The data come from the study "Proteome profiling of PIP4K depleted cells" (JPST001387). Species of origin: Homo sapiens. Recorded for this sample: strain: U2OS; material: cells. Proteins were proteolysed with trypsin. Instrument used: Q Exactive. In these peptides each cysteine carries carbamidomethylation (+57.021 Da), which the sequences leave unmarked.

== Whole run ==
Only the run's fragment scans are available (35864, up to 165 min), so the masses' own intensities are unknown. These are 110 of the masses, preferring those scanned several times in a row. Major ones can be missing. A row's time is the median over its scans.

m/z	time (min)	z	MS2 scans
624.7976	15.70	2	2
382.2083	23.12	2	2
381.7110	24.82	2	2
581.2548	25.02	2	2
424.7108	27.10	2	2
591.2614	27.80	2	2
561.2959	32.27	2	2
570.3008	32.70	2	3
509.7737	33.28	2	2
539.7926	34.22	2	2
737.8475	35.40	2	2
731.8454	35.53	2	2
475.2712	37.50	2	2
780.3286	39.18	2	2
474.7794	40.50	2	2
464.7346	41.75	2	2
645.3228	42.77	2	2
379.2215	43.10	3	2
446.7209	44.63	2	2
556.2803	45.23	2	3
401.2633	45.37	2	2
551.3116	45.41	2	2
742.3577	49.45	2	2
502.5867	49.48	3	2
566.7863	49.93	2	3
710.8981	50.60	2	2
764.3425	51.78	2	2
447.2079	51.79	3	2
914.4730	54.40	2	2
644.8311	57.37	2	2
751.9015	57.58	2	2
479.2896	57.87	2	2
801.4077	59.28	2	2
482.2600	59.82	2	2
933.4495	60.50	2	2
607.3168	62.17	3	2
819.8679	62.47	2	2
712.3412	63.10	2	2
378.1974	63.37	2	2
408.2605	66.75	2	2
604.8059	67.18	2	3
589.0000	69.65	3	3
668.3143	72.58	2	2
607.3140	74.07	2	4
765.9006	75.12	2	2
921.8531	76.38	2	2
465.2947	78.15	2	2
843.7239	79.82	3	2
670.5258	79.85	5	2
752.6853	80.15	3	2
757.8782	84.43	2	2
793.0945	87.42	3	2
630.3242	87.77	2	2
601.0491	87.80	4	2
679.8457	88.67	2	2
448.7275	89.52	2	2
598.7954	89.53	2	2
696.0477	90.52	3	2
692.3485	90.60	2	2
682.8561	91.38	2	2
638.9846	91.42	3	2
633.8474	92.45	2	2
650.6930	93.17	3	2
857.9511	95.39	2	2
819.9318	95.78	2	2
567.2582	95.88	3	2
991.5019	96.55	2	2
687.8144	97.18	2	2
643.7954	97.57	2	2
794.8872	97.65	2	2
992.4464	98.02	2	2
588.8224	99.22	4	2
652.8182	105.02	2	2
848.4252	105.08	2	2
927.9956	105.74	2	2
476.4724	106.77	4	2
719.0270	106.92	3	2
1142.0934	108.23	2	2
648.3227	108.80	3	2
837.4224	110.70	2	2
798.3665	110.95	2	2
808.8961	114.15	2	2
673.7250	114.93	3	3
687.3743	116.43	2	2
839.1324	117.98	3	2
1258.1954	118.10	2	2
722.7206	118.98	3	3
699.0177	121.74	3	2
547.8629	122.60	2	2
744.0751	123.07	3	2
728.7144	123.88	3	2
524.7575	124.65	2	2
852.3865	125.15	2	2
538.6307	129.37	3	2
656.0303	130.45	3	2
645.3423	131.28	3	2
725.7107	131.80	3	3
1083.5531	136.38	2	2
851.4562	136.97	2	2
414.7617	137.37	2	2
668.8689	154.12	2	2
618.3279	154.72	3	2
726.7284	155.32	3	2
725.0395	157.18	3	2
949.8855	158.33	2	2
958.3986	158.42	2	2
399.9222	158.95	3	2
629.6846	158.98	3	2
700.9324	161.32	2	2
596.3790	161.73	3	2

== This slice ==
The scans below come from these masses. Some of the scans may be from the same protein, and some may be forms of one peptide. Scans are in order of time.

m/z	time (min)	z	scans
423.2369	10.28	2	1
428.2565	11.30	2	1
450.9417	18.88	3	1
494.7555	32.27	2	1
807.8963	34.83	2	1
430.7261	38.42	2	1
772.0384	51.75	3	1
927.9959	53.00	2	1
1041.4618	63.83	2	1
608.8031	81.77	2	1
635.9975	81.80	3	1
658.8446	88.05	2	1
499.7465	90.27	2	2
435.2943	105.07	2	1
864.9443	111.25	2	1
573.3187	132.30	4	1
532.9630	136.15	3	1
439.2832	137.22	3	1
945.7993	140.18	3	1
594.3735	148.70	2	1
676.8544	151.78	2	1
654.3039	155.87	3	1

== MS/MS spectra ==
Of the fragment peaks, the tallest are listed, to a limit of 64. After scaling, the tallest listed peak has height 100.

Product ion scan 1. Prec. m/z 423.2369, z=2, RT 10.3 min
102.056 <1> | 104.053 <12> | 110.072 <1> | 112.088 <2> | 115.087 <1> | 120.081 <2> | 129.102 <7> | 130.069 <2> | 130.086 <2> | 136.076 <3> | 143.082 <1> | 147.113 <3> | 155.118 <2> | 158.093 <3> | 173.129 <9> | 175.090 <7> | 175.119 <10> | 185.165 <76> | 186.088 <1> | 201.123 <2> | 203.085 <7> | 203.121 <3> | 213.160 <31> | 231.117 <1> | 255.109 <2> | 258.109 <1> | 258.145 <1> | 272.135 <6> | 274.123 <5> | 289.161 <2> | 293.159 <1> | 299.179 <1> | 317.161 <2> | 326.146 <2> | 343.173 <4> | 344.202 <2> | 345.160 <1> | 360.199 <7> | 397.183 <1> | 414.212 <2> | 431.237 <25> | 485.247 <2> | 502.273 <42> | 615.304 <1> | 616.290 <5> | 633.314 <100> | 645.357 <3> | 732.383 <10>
Peak labels: 104.053 is immonium M | 112.088 is immonium R-17 | 115.087 is internal AA-28 | 143.082 is internal AA | 158.093 is y1-17 | 175.090 is internal MA-28 | 175.119 is y1 | 185.165 is a2 | 186.088 is internal AN | 203.085 is internal MA | 203.121 is internal VM-28 | 213.160 is b2 | 231.117 is internal VM | 272.135 is y2-17 | 274.123 is internal MAA | 289.161 is y2 | 317.161 is y6^2+ | 343.173 is y3-17 | 344.202 is b3 | 345.160 is internal MAAA | 360.199 is y3 | 414.212 is y4-17 | 431.237 is y4 | 485.247 is y5-17 | 502.273 is y5 | 616.290 is y6-17 | 633.314 is y6 | 732.383 is y7
Plausible peptides:
#1 LVMAAANR (confidence 99%)
From: Trifunctional enzyme subunit beta, mitochondrial (HADHB, P55084)

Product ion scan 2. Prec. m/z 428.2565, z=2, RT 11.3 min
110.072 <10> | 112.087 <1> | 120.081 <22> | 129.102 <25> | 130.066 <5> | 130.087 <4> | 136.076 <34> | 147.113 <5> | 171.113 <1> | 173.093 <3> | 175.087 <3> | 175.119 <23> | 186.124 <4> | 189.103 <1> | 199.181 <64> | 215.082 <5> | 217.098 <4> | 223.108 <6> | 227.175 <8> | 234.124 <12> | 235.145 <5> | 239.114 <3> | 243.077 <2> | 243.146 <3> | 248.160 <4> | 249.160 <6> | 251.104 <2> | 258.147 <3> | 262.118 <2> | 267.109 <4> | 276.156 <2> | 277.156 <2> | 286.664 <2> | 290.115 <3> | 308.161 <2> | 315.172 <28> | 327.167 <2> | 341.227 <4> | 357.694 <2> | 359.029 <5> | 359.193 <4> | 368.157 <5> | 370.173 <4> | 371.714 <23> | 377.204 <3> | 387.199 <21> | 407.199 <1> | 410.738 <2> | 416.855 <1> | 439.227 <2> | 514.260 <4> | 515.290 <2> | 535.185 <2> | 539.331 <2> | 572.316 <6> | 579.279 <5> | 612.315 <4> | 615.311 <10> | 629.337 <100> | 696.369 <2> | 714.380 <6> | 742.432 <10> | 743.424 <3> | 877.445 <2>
Peak labels: 112.087 is immonium R-17 | 171.113 is internal IG | 175.119 is y1 | 186.124 is internal GK | 199.181 is a2 | 227.175 is b2 | 243.146 is internal GGK | 258.147 is y4^2+ | 286.664 is y5^2+ | 315.172 is y6^2+ | 370.173 is y3-17 | 371.714 is y7^2+ | 387.199 is y3 | 515.290 is y4 | 572.316 is y5 | 612.315 is y6-17 | 629.337 is y6
Plausible peptides:
#1 LIGGKPDR (confidence 99%)
From: Heterogeneous nuclear ribonucleoprotein K (HNRNPK, P61978)

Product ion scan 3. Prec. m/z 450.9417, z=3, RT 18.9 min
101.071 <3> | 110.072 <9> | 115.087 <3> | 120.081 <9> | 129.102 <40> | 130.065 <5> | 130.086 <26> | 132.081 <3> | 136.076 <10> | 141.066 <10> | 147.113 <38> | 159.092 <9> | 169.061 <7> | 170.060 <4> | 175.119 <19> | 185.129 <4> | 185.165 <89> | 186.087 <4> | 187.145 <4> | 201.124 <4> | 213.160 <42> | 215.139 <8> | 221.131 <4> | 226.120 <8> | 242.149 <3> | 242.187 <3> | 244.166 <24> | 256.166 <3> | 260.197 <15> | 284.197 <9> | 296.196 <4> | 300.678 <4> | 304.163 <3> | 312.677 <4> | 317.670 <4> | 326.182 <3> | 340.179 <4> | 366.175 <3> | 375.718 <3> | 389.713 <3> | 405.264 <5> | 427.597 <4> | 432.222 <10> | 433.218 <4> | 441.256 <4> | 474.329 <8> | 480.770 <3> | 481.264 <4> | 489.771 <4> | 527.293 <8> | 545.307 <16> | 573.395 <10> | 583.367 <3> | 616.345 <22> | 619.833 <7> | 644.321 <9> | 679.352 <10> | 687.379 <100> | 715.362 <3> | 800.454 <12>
Peak labels: 110.072 is immonium H | 129.102 is y1-18 | 130.086 is y1-17 | 147.113 is y1 | 169.061 is b2-17 | 186.087 is b2 | 187.145 is y3^2+ | 242.187 is y2-18 | 260.197 is y2 | 340.179 is b6^2+ | 366.175 is internal LDH | 389.713 is b7^2+ | 405.264 is y7^2+ | 474.329 is y4 | 480.770 is b9-18^2+ | 481.264 is b9-17^2+ | 489.771 is b9^2+ | 573.395 is y5 | 583.367 is y10^2+ | 679.352 is b6
Plausible peptides:
#1 ANKLDHVVTIIK (confidence 99%)
From: Protein arginine N-methyltransferase 1 (PRMT1, Q99873)

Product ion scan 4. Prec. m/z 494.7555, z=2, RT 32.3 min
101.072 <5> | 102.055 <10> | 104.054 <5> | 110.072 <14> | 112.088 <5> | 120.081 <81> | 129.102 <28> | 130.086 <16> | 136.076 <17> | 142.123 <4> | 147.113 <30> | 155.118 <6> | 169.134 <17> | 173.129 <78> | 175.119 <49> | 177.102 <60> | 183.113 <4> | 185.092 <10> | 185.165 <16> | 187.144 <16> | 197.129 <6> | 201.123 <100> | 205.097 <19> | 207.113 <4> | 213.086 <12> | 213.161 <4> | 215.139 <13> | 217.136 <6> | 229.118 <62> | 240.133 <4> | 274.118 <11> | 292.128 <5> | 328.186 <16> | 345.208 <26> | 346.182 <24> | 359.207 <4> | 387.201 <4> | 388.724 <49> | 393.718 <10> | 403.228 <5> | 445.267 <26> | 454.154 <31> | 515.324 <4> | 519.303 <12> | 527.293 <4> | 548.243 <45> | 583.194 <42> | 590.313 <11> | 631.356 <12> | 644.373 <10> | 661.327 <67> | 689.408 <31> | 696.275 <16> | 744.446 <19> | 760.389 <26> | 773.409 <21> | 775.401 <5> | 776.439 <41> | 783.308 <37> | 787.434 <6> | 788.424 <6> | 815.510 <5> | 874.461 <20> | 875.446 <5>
Peak labels: 112.088 is immonium R-17 | 175.119 is y1 | 201.123 is a2 | 229.118 is b2 | 328.186 is b3 | 346.182 is y3 | 548.243 is y5 | 661.327 is y6 | 760.389 is y7
Plausible peptides:
#1 DLVLSDGNR (confidence 98%)
From: RNA-binding protein 5 (RBM5, P52756)

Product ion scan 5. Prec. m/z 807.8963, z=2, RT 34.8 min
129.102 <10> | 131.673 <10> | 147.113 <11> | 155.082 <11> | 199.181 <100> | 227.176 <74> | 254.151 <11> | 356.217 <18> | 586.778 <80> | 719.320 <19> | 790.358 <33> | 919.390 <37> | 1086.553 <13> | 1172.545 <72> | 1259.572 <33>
Peak labels: 129.102 is y1-18 | 147.113 is y1 | 155.082 is internal PG | 199.181 is a2 | 227.176 is b2 | 254.151 is internal PGV | 356.217 is b3 | 586.778 is y12^2+ | 719.320 is y7 | 790.358 is y8 | 919.390 is y9 | 1172.545 is y12 | 1259.572 is y13
Plausible peptides:
#1 LLESPGVEAGEGEAEK (confidence 90%)
From: Phostensin (PPP1R18, Q6NYC8)

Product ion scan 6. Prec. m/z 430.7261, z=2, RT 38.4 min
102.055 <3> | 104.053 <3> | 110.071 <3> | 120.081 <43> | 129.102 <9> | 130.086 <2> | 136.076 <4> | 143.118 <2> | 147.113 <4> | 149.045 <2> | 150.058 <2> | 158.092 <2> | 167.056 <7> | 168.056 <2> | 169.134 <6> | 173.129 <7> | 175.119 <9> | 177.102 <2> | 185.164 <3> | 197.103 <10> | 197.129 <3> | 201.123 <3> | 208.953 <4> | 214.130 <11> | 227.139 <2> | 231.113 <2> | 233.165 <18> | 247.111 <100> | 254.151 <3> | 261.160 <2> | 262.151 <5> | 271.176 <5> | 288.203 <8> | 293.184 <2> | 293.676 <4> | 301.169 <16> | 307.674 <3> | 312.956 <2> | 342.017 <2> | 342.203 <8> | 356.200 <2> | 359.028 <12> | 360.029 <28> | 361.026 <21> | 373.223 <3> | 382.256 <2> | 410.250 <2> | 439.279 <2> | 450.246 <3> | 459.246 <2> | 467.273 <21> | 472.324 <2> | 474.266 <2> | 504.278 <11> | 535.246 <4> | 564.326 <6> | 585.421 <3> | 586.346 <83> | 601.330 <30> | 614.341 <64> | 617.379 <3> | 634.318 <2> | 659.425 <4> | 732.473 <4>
Peak labels: 104.053 is immonium M | 120.081 is immonium F | 150.058 is y1 | 169.134 is internal PV-28 | 197.103 is b2-17 | 197.129 is internal PV | 214.130 is b2 | 247.111 is y2 | 254.151 is internal PVG | 307.674 is b6^2+ | 356.200 is b7^2+ | 382.256 is a4 | 410.250 is b4 | 439.279 is a5 | 450.246 is b5-17 | 467.273 is b5 | 586.346 is a6 | 614.341 is b6
Plausible peptides:
#1 GRPVGFPM (confidence 95%)
From: Heterogeneous nuclear ribonucleoprotein K (HNRNPK, P61978)

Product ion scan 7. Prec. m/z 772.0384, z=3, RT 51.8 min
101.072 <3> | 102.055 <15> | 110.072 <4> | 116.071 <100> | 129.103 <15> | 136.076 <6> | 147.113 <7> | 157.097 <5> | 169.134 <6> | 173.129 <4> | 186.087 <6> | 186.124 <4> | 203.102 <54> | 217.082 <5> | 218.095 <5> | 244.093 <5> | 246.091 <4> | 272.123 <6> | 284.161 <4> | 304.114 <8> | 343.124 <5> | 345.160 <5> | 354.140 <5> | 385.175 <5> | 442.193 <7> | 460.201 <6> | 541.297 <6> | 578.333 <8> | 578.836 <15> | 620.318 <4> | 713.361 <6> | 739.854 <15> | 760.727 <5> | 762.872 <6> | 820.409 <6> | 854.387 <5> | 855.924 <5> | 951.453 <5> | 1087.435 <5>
Peak labels: 102.055 is immonium E | 116.071 is y1 | 129.103 is a2 | 157.097 is b2 | 186.087 is internal AN | 203.102 is y2 | 217.082 is internal SE | 272.123 is b3 | 284.161 is internal PVS | 304.114 is internal DST | 442.193 is b5-18 | 460.201 is b5 | 541.297 is internal PVSEK | 713.361 is b15^2+ | 820.409 is b17^2+ | 854.387 is b9-18 | 855.924 is b18^2+
Plausible peptides:
#1 VGDSTPVSEKPVSAAVDANASESP (confidence 90%)
From: Golgi reassembly-stacking protein 2 (GORASP2, Q9H8Y8)

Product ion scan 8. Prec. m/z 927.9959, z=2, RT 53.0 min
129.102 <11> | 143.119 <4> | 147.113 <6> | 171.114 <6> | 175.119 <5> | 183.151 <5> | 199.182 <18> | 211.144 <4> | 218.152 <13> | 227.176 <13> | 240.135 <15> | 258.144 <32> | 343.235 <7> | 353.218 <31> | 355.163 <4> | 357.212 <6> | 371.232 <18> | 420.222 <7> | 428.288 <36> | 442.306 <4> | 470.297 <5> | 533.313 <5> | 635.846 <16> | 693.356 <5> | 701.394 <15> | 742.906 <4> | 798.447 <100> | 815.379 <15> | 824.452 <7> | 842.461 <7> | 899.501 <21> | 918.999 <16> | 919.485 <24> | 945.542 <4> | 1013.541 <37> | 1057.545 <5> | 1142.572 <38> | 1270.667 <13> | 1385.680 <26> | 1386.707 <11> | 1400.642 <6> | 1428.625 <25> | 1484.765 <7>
Peak labels: 143.119 is a2 | 171.114 is b2 | 175.119 is y1 | 240.135 is b3-18 | 258.144 is b3 | 343.235 is a4 | 353.218 is b4-18 | 371.232 is b4 | 420.222 is y4 | 442.306 is a5 | 470.297 is b5 | 533.313 is y5 | 635.846 is y12^2+ | 693.356 is y13^2+ | 701.394 is y7 | 798.447 is y8 | 824.452 is b8-18 | 842.461 is b8 | 899.501 is y9 | 918.999 is precursor-18^2+ | 919.485 is precursor-17^2+ | 1013.541 is y10 | 1057.545 is b10 | 1142.572 is y11 | 1270.667 is y12 | 1385.680 is y13 | 1484.765 is y14
Plausible peptides:
#1 GLSLVDKENTPPALSGTR (confidence 99%)
From: Ribonucleoside-diphosphate reductase subunit M2 (RRM2, P31350)

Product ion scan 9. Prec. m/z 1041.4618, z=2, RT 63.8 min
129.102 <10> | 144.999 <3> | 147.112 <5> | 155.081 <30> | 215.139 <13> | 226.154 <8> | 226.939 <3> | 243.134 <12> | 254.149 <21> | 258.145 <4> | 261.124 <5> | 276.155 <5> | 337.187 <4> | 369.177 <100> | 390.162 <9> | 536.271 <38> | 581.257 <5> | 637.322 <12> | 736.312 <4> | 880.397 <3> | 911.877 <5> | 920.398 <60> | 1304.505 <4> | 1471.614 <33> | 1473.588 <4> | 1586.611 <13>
Peak labels: 129.102 is y1-18 | 147.112 is y1 | 155.081 is internal PG | 215.139 is a2 | 243.134 is b2 | 254.149 is internal PGV | 258.145 is y2-18 | 261.124 is internal PY | 276.155 is y2 | 369.177 is internal PGVD | 390.162 is internal PYE | 536.271 is y4 | 581.257 is internal PGVDPD | 637.322 is y5 | 736.312 is y12^2+ | 880.397 is y7 | 911.877 is y16-17^2+ | 920.398 is y16^2+ | 1471.614 is y12
Plausible peptides:
#1 IEPGVDPDDTYNETPYEK (confidence 90%)
From: Aminopeptidase B (RNPEP, Q9H4A4)

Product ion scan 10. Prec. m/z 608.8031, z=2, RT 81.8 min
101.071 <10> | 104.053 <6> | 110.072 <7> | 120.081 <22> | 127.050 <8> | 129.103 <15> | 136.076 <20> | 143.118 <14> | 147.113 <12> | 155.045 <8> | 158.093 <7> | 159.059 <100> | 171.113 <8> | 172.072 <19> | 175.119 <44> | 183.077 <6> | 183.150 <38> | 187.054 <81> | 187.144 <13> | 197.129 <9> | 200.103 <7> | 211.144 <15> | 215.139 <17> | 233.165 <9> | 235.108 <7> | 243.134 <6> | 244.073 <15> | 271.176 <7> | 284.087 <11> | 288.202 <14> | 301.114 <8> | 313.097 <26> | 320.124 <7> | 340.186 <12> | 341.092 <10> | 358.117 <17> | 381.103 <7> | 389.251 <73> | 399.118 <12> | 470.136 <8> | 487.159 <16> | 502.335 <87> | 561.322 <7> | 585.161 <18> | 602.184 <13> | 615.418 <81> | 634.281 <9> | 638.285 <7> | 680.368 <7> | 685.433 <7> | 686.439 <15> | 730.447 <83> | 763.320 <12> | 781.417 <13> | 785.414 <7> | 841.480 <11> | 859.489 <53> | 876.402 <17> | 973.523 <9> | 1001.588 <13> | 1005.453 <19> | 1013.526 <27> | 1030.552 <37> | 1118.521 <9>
Peak labels: 136.076 is immonium Y | 158.093 is y1-17 | 175.119 is y1 | 271.176 is y2-17 | 288.202 is y2 | 487.159 is b3 | 602.184 is b4 | 615.418 is y5 | 730.447 is y6
Plausible peptides:
#1 YYCDTIILR (confidence 90%)
From: RNA-binding protein 5 (RBM5, P52756)

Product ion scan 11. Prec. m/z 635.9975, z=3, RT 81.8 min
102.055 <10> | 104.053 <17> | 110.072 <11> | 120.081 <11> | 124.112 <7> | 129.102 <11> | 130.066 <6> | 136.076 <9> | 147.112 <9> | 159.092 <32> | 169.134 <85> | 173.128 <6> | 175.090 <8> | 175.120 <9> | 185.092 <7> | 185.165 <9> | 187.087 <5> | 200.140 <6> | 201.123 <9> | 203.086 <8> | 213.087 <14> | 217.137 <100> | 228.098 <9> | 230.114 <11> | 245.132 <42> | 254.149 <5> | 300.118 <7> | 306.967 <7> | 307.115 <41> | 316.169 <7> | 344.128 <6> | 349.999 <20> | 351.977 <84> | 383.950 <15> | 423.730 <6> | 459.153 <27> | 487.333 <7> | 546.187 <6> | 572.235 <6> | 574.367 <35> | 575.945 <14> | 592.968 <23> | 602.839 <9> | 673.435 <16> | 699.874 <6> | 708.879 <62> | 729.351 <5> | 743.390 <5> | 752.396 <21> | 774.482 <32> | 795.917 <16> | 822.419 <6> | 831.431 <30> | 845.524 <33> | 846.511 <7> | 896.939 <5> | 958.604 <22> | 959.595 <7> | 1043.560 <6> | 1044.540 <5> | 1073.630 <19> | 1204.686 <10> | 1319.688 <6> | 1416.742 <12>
Peak labels: 104.053 is immonium M | 129.102 is y1-18 | 147.112 is y1 | 173.128 is internal TV-28 | 175.090 is internal MA-28 | 185.092 is internal SP | 200.140 is y3-17^2+ | 201.123 is internal TV | 203.086 is internal MA | 213.087 is internal PD | 217.137 is a2 | 245.132 is b2 | 300.118 is internal SPD | 316.169 is b3 | 344.128 is internal PDM | 459.153 is internal PDMD | 487.333 is y4 | 572.235 is internal PDMDL | 574.367 is y5 | 602.839 is y11^2+ | 673.435 is y6 | 699.874 is y13-18^2+ | 708.879 is y13^2+ | 743.390 is y14-18^2+ | 752.396 is y14^2+ | 774.482 is y7 | 795.917 is y15^2+ | 822.419 is y16-18^2+ | 831.431 is y16^2+ | 845.524 is y8 | 958.604 is y9 | 1073.630 is y10 | 1319.688 is y12 | 1416.742 is y13
Plausible peptides:
#1 IMASSPDMDLATVSALRK (confidence 99%)
From: Pyrroline-5-carboxylate reductase 1, mitochondrial (PYCR1, P32322)

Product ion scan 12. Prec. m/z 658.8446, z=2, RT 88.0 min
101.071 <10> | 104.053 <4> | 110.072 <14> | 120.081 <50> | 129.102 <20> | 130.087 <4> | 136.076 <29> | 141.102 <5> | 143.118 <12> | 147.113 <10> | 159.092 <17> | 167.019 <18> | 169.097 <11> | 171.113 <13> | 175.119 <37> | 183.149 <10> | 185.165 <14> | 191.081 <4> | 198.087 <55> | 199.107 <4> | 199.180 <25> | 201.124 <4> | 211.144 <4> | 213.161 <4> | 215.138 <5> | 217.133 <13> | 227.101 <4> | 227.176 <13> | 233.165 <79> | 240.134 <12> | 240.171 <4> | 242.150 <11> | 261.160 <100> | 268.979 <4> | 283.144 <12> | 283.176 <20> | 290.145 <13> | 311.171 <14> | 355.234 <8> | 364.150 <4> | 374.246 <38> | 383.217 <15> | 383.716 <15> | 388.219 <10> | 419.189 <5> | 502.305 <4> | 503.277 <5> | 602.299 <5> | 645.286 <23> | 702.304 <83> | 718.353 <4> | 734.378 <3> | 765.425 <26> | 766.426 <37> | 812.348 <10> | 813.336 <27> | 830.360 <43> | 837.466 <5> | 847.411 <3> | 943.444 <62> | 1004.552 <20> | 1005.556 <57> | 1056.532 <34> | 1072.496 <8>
Peak labels: 101.071 is immonium Q | 120.081 is immonium F | 175.119 is y1 | 199.107 is internal PE-28 | 199.180 is internal IL-28 | 227.101 is internal PE | 227.176 is internal IL | 233.165 is a2 | 242.150 is internal LQ | 261.160 is b2 | 290.145 is y2 | 355.234 is internal ILQ | 374.246 is b3 | 419.189 is y3 | 502.305 is internal FILQ | 602.299 is y10^2+ | 645.286 is y5 | 702.304 is y6 | 812.348 is y7-18 | 813.336 is y7-17 | 830.360 is y7 | 943.444 is y8 | 1056.532 is y9
Plausible peptides:
#1 LFILQGPEEDR (confidence 99%)
From: Kanadaptin (SLC4A1AP, Q9BWU0)

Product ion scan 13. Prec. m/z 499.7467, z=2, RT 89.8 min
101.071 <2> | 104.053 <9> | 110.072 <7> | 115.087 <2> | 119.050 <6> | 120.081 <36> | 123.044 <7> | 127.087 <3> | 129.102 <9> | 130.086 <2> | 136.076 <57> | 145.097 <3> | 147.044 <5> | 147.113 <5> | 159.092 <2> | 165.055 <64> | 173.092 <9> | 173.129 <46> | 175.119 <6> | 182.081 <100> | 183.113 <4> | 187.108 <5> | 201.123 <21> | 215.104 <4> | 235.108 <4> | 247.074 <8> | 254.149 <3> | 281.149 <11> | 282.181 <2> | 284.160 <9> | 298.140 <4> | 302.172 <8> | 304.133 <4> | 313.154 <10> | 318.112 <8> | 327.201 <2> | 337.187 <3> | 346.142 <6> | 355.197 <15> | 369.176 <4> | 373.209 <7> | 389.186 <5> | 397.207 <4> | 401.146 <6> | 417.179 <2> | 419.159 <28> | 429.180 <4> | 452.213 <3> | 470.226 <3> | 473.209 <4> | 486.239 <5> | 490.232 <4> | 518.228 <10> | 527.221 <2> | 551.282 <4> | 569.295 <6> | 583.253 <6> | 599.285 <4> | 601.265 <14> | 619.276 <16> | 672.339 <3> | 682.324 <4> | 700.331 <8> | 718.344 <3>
Peak labels: 104.053 is immonium M | 136.076 is immonium Y | 145.097 is internal TA-28 | 173.092 is internal TA | 173.129 is a2 | 182.081 is y1 | 183.113 is b2-18 | 187.108 is internal DV-28 | 201.123 is b2 | 215.104 is internal DV | 247.074 is internal MD | 281.149 is y2 | 284.160 is b3-18 | 302.172 is b3 | 304.133 is internal TAM | 318.112 is internal AMD | 346.142 is internal MDV | 355.197 is b4-18 | 373.209 is b4 | 417.179 is internal AMDV | 419.159 is internal TAMD | 486.239 is b5-18 | 601.265 is b6-18 | 619.276 is b6 | 700.331 is b7-18 | 718.344 is b7
Plausible peptides:
#1 TVTAMDVVY (confidence 99%)
From: Histone H4 (H4C1, P62805)

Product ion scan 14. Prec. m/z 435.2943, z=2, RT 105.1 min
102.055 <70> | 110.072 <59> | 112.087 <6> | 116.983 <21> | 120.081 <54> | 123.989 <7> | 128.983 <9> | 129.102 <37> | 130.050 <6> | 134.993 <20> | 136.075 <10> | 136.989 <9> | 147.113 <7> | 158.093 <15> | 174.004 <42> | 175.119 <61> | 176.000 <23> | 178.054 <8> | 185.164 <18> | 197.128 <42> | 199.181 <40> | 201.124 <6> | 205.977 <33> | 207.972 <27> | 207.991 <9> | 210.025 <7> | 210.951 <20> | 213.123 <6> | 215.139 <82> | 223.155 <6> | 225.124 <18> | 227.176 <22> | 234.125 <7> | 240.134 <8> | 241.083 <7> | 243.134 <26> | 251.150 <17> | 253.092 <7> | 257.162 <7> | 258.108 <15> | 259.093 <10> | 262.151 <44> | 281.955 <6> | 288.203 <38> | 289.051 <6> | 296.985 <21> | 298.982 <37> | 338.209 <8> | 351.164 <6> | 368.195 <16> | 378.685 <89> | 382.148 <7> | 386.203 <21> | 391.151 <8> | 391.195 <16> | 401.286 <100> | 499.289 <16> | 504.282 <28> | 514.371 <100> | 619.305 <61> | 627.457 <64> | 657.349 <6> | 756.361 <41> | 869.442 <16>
Peak labels: 102.055 is a1 | 112.087 is immonium R-17 | 158.093 is y1-17 | 175.119 is y1 | 215.139 is a2 | 225.124 is b2-18 | 243.134 is b2 | 288.203 is y2 | 338.209 is b3-18 | 401.286 is y3 | 514.371 is y4 | 627.457 is y5
Plausible peptides:
#1 ELLLLIR (confidence 95%)
From: DDB1- and CUL4-associated factor 1 (DCAF1, Q9Y4B6) (or a close relative)

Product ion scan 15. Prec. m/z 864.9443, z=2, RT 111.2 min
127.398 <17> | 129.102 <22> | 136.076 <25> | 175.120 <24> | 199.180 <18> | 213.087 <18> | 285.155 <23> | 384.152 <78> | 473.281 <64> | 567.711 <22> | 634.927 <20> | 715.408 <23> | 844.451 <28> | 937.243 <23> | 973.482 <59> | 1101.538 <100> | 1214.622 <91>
Peak labels: 175.120 is y1 | 213.087 is b2-18 | 285.155 is internal NGL | 384.152 is b4-18 | 473.281 is y4 | 715.408 is y6 | 844.451 is y7 | 973.482 is y8 | 1101.538 is y9 | 1214.622 is y10
Plausible peptides:
#1 ETNGLLQEELEGLQR (confidence 99%)
From: Mitotic spindle assembly checkpoint protein MAD1 (MAD1L1, Q9Y6D9)

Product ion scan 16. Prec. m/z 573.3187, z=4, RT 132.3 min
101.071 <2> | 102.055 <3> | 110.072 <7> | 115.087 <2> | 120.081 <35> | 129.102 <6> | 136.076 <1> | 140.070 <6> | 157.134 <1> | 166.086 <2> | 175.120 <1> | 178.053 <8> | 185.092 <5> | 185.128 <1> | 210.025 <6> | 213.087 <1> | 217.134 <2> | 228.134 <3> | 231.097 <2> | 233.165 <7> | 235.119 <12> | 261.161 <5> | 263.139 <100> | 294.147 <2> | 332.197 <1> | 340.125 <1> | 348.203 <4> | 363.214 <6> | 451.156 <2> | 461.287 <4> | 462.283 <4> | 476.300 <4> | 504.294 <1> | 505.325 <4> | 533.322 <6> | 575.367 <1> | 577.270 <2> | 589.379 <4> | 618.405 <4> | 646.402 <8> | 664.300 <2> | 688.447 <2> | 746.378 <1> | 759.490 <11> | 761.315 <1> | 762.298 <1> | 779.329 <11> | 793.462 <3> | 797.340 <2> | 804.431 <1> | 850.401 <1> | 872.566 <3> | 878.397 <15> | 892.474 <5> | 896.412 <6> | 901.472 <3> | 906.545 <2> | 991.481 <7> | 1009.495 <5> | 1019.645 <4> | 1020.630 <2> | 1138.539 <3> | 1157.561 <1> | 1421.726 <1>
Peak labels: 101.071 is immonium Q | 102.055 is a1 | 110.072 is immonium H | 120.081 is immonium F | 157.134 is internal LA-28 | 166.086 is y1 | 185.128 is internal LA | 213.087 is b2-18 | 228.134 is internal VQ | 231.097 is b2 | 233.165 is internal LF-28 | 235.119 is internal PH | 261.161 is internal LF | 263.139 is y2 | 332.197 is internal FLA | 340.125 is internal HSD | 348.203 is internal PHI | 363.214 is internal KPH | 461.287 is internal PHII | 462.283 is internal VKPH | 476.300 is internal KPHI | 577.270 is b5-18 | 664.300 is b6-18 | 779.329 is b7-18 | 797.340 is b7 | 878.397 is b8-18 | 892.474 is b16-18^2+ | 896.412 is b8 | 901.472 is b16^2+ | 991.481 is b9-18 | 1009.495 is b9 | 1138.539 is b10-18 | 1421.726 is b13-18
Plausible peptides:
#1 ETVQHSDVLFLAVKPHIIPF (confidence 90%)
From: Pyrroline-5-carboxylate reductase 1, mitochondrial (PYCR1, P32322)

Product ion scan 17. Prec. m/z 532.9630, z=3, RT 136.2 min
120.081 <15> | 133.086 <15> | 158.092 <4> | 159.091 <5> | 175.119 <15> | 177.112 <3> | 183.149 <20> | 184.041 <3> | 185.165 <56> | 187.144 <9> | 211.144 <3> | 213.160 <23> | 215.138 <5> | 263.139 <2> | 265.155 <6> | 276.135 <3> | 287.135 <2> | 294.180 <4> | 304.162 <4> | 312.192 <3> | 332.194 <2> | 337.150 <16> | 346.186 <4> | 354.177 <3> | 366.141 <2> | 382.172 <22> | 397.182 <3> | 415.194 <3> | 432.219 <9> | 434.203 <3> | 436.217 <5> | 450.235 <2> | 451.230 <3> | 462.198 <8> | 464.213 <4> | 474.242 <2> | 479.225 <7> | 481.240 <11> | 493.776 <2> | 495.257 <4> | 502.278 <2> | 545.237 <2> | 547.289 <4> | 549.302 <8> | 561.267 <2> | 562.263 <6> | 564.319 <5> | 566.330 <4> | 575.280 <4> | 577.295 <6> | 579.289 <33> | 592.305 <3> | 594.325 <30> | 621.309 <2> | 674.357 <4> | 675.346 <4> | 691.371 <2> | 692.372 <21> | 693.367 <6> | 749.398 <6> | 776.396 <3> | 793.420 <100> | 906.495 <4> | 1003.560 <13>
Peak labels: 120.081 is immonium F | 158.092 is y1-17 | 175.119 is y1 | 183.149 is internal PI-28 | 185.165 is a2 | 187.144 is internal IT-28 | 211.144 is internal PI | 213.160 is b2 | 215.138 is internal IT | 276.135 is internal FQ | 287.135 is y2-17 | 294.180 is internal PIT-18 | 304.162 is y2 | 312.192 is internal PIT | 366.141 is internal N[Ammonia-loss]GNP | 382.172 is internal IN[Ammonia-loss]GN | 415.194 is y3-17 | 432.219 is y3 | 502.278 is y8^2+ | 562.263 is y4-17 | 566.330 is a6 | 577.295 is b6-17 | 579.289 is y4 | 594.325 is b6 | 674.357 is b7-17 | 675.346 is y5-17 | 691.371 is b7 | 692.372 is y5 | 776.396 is y6-17 | 793.420 is y6 | 1003.560 is y8
Plausible peptides:
#1 LVIN[Ammonia-loss]GNPITIFQER (confidence 35%)
#2 LVINGN[Ammonia-loss]PITIFQER (confidence 35%)
The doubt is over which residue is modified.
From: Glyceraldehyde-3-phosphate dehydrogenase (GAPDH, P04406), if the peptide is right

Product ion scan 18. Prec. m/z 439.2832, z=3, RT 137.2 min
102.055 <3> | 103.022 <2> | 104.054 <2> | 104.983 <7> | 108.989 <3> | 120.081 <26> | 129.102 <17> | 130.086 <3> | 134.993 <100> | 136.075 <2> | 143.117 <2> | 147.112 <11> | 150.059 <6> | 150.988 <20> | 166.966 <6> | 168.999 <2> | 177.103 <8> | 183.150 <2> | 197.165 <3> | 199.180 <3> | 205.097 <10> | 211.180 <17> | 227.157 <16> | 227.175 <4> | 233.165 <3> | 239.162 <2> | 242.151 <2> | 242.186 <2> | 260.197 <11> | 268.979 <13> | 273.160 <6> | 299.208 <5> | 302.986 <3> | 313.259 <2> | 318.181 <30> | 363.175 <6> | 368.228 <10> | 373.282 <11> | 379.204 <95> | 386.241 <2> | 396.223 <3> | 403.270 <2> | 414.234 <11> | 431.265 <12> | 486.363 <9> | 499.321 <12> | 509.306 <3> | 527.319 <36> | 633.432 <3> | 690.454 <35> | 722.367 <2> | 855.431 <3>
Peak labels: 120.081 is immonium F | 129.102 is y1-18 | 130.086 is y1-17 | 147.112 is y1 | 242.186 is y2-18 | 260.197 is y2 | 299.208 is b3 | 318.181 is internal GFL | 373.282 is y3 | 386.241 is a4 | 396.223 is b4-18 | 414.234 is b4 | 431.265 is internal GFLL | 486.363 is y4 | 499.321 is a5 | 509.306 is b5-18 | 527.319 is b5 | 633.432 is y5 | 690.454 is y6
Plausible peptides:
#1 KVADLVGFLLLK (confidence 99%)
From: Melanoma-associated antigen 1 (MAGEA1, P43355)

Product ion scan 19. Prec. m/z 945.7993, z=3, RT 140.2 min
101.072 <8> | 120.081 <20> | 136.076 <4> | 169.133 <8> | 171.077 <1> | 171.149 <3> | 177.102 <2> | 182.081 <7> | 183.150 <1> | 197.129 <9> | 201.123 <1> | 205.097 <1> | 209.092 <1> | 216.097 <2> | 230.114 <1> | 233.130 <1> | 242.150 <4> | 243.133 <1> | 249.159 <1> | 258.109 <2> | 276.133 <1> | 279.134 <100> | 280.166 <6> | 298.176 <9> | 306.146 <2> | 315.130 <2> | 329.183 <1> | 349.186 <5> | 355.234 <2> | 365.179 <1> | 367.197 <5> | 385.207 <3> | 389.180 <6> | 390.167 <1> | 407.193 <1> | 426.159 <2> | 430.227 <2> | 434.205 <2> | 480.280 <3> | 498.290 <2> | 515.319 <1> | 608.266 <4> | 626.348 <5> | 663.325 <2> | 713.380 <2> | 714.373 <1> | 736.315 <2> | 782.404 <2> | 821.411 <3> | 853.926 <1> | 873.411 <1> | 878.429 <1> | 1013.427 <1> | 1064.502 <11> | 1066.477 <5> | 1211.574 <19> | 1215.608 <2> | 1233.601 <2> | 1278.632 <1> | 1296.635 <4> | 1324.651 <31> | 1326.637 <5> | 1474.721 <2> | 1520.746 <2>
Peak labels: 101.072 is immonium Q | 120.081 is immonium F | 136.076 is immonium Y | 169.133 is internal PV-28 | 171.149 is a2 | 177.102 is internal GF-28 | 182.081 is y1 | 197.129 is internal PV | 201.123 is internal VT | 205.097 is internal GF | 216.097 is internal QS | 230.114 is internal QE-28 | 242.150 is internal LQ | 243.133 is internal EL | 258.109 is internal QE | 276.133 is internal FQ | 279.134 is y2 | 280.166 is internal PVT-18 | 298.176 is internal PVT | 306.146 is internal TGF | 329.183 is internal SLQ | 385.207 is internal PVTS | 389.180 is y3-18 | 390.167 is y3-17 | 407.193 is y3 | 430.227 is internal TSLQ | 434.205 is internal TGFQ | 498.290 is internal PVTSL | 626.348 is internal PVTSLQ | 821.411 is b7 | 878.429 is b8 | 1064.502 is b10 | 1211.574 is b11 | 1324.651 is b12 | 1520.746 is b14
Plausible peptides:
#1 VVQELDHGGEFIPVTSLQSSTGFQPY (confidence 90%)
From: Gasdermin-D (GSDMD, P57764)

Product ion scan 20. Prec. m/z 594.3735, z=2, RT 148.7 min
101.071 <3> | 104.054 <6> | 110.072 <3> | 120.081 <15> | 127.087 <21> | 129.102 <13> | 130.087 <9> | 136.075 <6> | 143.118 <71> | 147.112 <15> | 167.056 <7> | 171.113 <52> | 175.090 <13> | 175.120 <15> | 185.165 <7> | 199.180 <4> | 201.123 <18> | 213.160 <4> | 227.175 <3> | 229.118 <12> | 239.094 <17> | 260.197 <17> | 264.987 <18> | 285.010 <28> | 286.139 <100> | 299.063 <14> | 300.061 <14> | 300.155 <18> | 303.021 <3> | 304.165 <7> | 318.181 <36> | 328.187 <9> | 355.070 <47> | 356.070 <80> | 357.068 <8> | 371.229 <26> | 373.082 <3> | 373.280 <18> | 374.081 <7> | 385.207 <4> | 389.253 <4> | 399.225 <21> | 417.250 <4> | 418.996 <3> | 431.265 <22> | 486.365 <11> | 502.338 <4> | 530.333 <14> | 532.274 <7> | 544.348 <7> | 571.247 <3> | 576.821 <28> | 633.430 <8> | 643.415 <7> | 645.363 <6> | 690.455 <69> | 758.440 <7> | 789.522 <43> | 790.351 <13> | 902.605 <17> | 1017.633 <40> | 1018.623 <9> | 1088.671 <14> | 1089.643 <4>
Relative to scan 18, the neutral mass is about 128.10 Da lighter. The peaks in common include that scan's y1, y2, y3, y4, y5 and y6. Shifted by that mass: scan 18's b3 to 171.113 (b2 here), b4 to 286.139 (b3 here), b5 to 399.225 (b4 here).
Peak labels: 120.081 is immonium F | 129.102 is y1-18 | 130.087 is y1-17 | 143.118 is a2 | 147.112 is y1 | 171.113 is b2 | 185.165 is internal LV-28 | 199.180 is internal LL-28 | 201.123 is internal DL-28 | 213.160 is internal LV | 227.175 is internal LL | 229.118 is internal DL | 260.197 is y2 | 286.139 is b3 | 300.155 is internal ADL | 304.165 is internal VGF | 318.181 is internal GFL | 328.187 is internal DLV | 371.229 is a4 | 373.280 is y3 | 385.207 is internal DLVG | 399.225 is b4 | 417.250 is internal LVGF | 431.265 is internal GFLL | 486.365 is y4 | 633.430 is y5 | 690.455 is y6 | 789.522 is y7 | 902.605 is y8 | 1017.633 is y9 | 1088.671 is y10
Plausible peptides:
#1 VADLVGFLLLK (confidence 99%)
From: Melanoma-associated antigen 1 (MAGEA1, P43355)

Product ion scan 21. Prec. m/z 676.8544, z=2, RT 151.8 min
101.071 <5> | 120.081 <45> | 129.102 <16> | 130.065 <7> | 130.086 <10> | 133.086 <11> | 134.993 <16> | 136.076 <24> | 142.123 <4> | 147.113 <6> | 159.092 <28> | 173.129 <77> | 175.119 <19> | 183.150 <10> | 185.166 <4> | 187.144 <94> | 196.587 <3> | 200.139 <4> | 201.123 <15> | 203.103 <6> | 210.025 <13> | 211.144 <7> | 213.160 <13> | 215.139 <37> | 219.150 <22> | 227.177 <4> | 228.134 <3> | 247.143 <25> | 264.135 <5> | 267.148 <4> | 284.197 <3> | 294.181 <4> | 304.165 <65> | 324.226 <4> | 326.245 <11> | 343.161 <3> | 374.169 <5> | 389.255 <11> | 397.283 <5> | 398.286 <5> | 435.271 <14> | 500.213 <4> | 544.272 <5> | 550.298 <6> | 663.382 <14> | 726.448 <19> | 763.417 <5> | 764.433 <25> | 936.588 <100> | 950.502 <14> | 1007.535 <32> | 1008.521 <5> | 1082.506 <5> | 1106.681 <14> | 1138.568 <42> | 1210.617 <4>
Peak labels: 120.081 is immonium F | 159.092 is immonium W | 175.119 is y1 | 187.144 is a2 | 215.139 is b2 | 435.271 is y3 | 550.298 is y4 | 663.382 is y5 | 764.433 is y6 | 950.502 is y7 | 1007.535 is y8 | 1138.568 is y9
Plausible peptides:
#1 TIMGWTLDFLR (confidence 99%)
From: Apoptosis regulator BAX (BAX, Q07812)

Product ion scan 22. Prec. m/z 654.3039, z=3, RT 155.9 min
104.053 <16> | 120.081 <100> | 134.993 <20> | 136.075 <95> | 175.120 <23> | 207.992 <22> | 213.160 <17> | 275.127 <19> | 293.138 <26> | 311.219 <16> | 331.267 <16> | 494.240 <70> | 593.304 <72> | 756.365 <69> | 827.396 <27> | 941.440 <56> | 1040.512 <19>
Peak labels: 104.053 is immonium M | 120.081 is immonium F | 136.075 is immonium Y | 175.120 is y1 | 213.160 is internal LV | 494.240 is y4 | 593.304 is y5 | 756.365 is y6 | 827.396 is y7 | 941.440 is y8 | 1040.512 is y9
Plausible peptides:
#1 NDDFMNALVNAYVMTSR (confidence 90%)
From: DDB1- and CUL4-associated factor 1 (DCAF1, Q9Y4B6)

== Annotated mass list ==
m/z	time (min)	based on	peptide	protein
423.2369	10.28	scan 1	LVMAAANR	HADHB
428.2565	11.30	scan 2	LIGGKPDR	HNRNPK
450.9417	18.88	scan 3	ANKLDHVVTIIK	PRMT1
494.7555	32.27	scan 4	DLVLSDGNR	RBM5
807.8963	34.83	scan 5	LLESPGVEAGEGEAEK	PPP1R18
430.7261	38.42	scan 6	GRPVGFPM	HNRNPK
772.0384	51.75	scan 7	VGDSTPVSEKPVSAAVDANASESP	GORASP2
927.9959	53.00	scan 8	GLSLVDKENTPPALSGTR	RRM2
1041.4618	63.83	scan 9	IEPGVDPDDTYNETPYEK	RNPEP
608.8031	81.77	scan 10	YYCDTIILR	RBM5
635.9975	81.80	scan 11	IMASSPDMDLATVSALRK	PYCR1
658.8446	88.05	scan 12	LFILQGPEEDR	SLC4A1AP
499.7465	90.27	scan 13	TVTAMDVVY	H4C1
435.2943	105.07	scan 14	ELLLLIR	DCAF1 (or a close relative)
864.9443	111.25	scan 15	ETNGLLQEELEGLQR	MAD1L1
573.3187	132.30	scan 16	ETVQHSDVLFLAVKPHIIPF	PYCR1
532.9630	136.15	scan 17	LVIN[Ammonia-loss]GNPITIFQER (only a guess)	GAPDH, if the peptide is right
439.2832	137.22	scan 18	KVADLVGFLLLK	MAGEA1
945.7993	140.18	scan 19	VVQELDHGGEFIPVTSLQSSTGFQPY	GSDMD
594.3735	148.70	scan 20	VADLVGFLLLK	MAGEA1
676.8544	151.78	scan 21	TIMGWTLDFLR	BAX
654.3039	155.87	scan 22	NDDFMNALVNAYVMTSR	DCAF1

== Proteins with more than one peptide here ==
- Scans 2 and 6: 2 peptides of Heterogeneous nuclear ribonucleoprotein K (HNRNPK, P61978). These scans cover residues 194-201 and 248-255 of its 463 residues.
- Scans 4 and 10: 2 peptides of RNA-binding protein 5 (RBM5, P52756). These scans cover residues 228-236 and 319-327 of its 815 residues.
- Scans 11 and 16: 2 peptides of Pyrroline-5-carboxylate reductase 1, mitochondrial (PYCR1, P32322). These scans cover residues 30-47 and 58-77 of its 319 residues.
- Scans 14 and 22: 2 peptides of DDB1- and CUL4-associated factor 1 (DCAF1, Q9Y4B6). These scans cover residues 81-97 and 849-855 of its 1507 residues. 1 of the peptides could also come from a close relative.
- Scans 18 and 20: 2 peptides of Melanoma-associated antigen 1 (MAGEA1, P43355). These scans cover residues 105-116 of its 309 residues.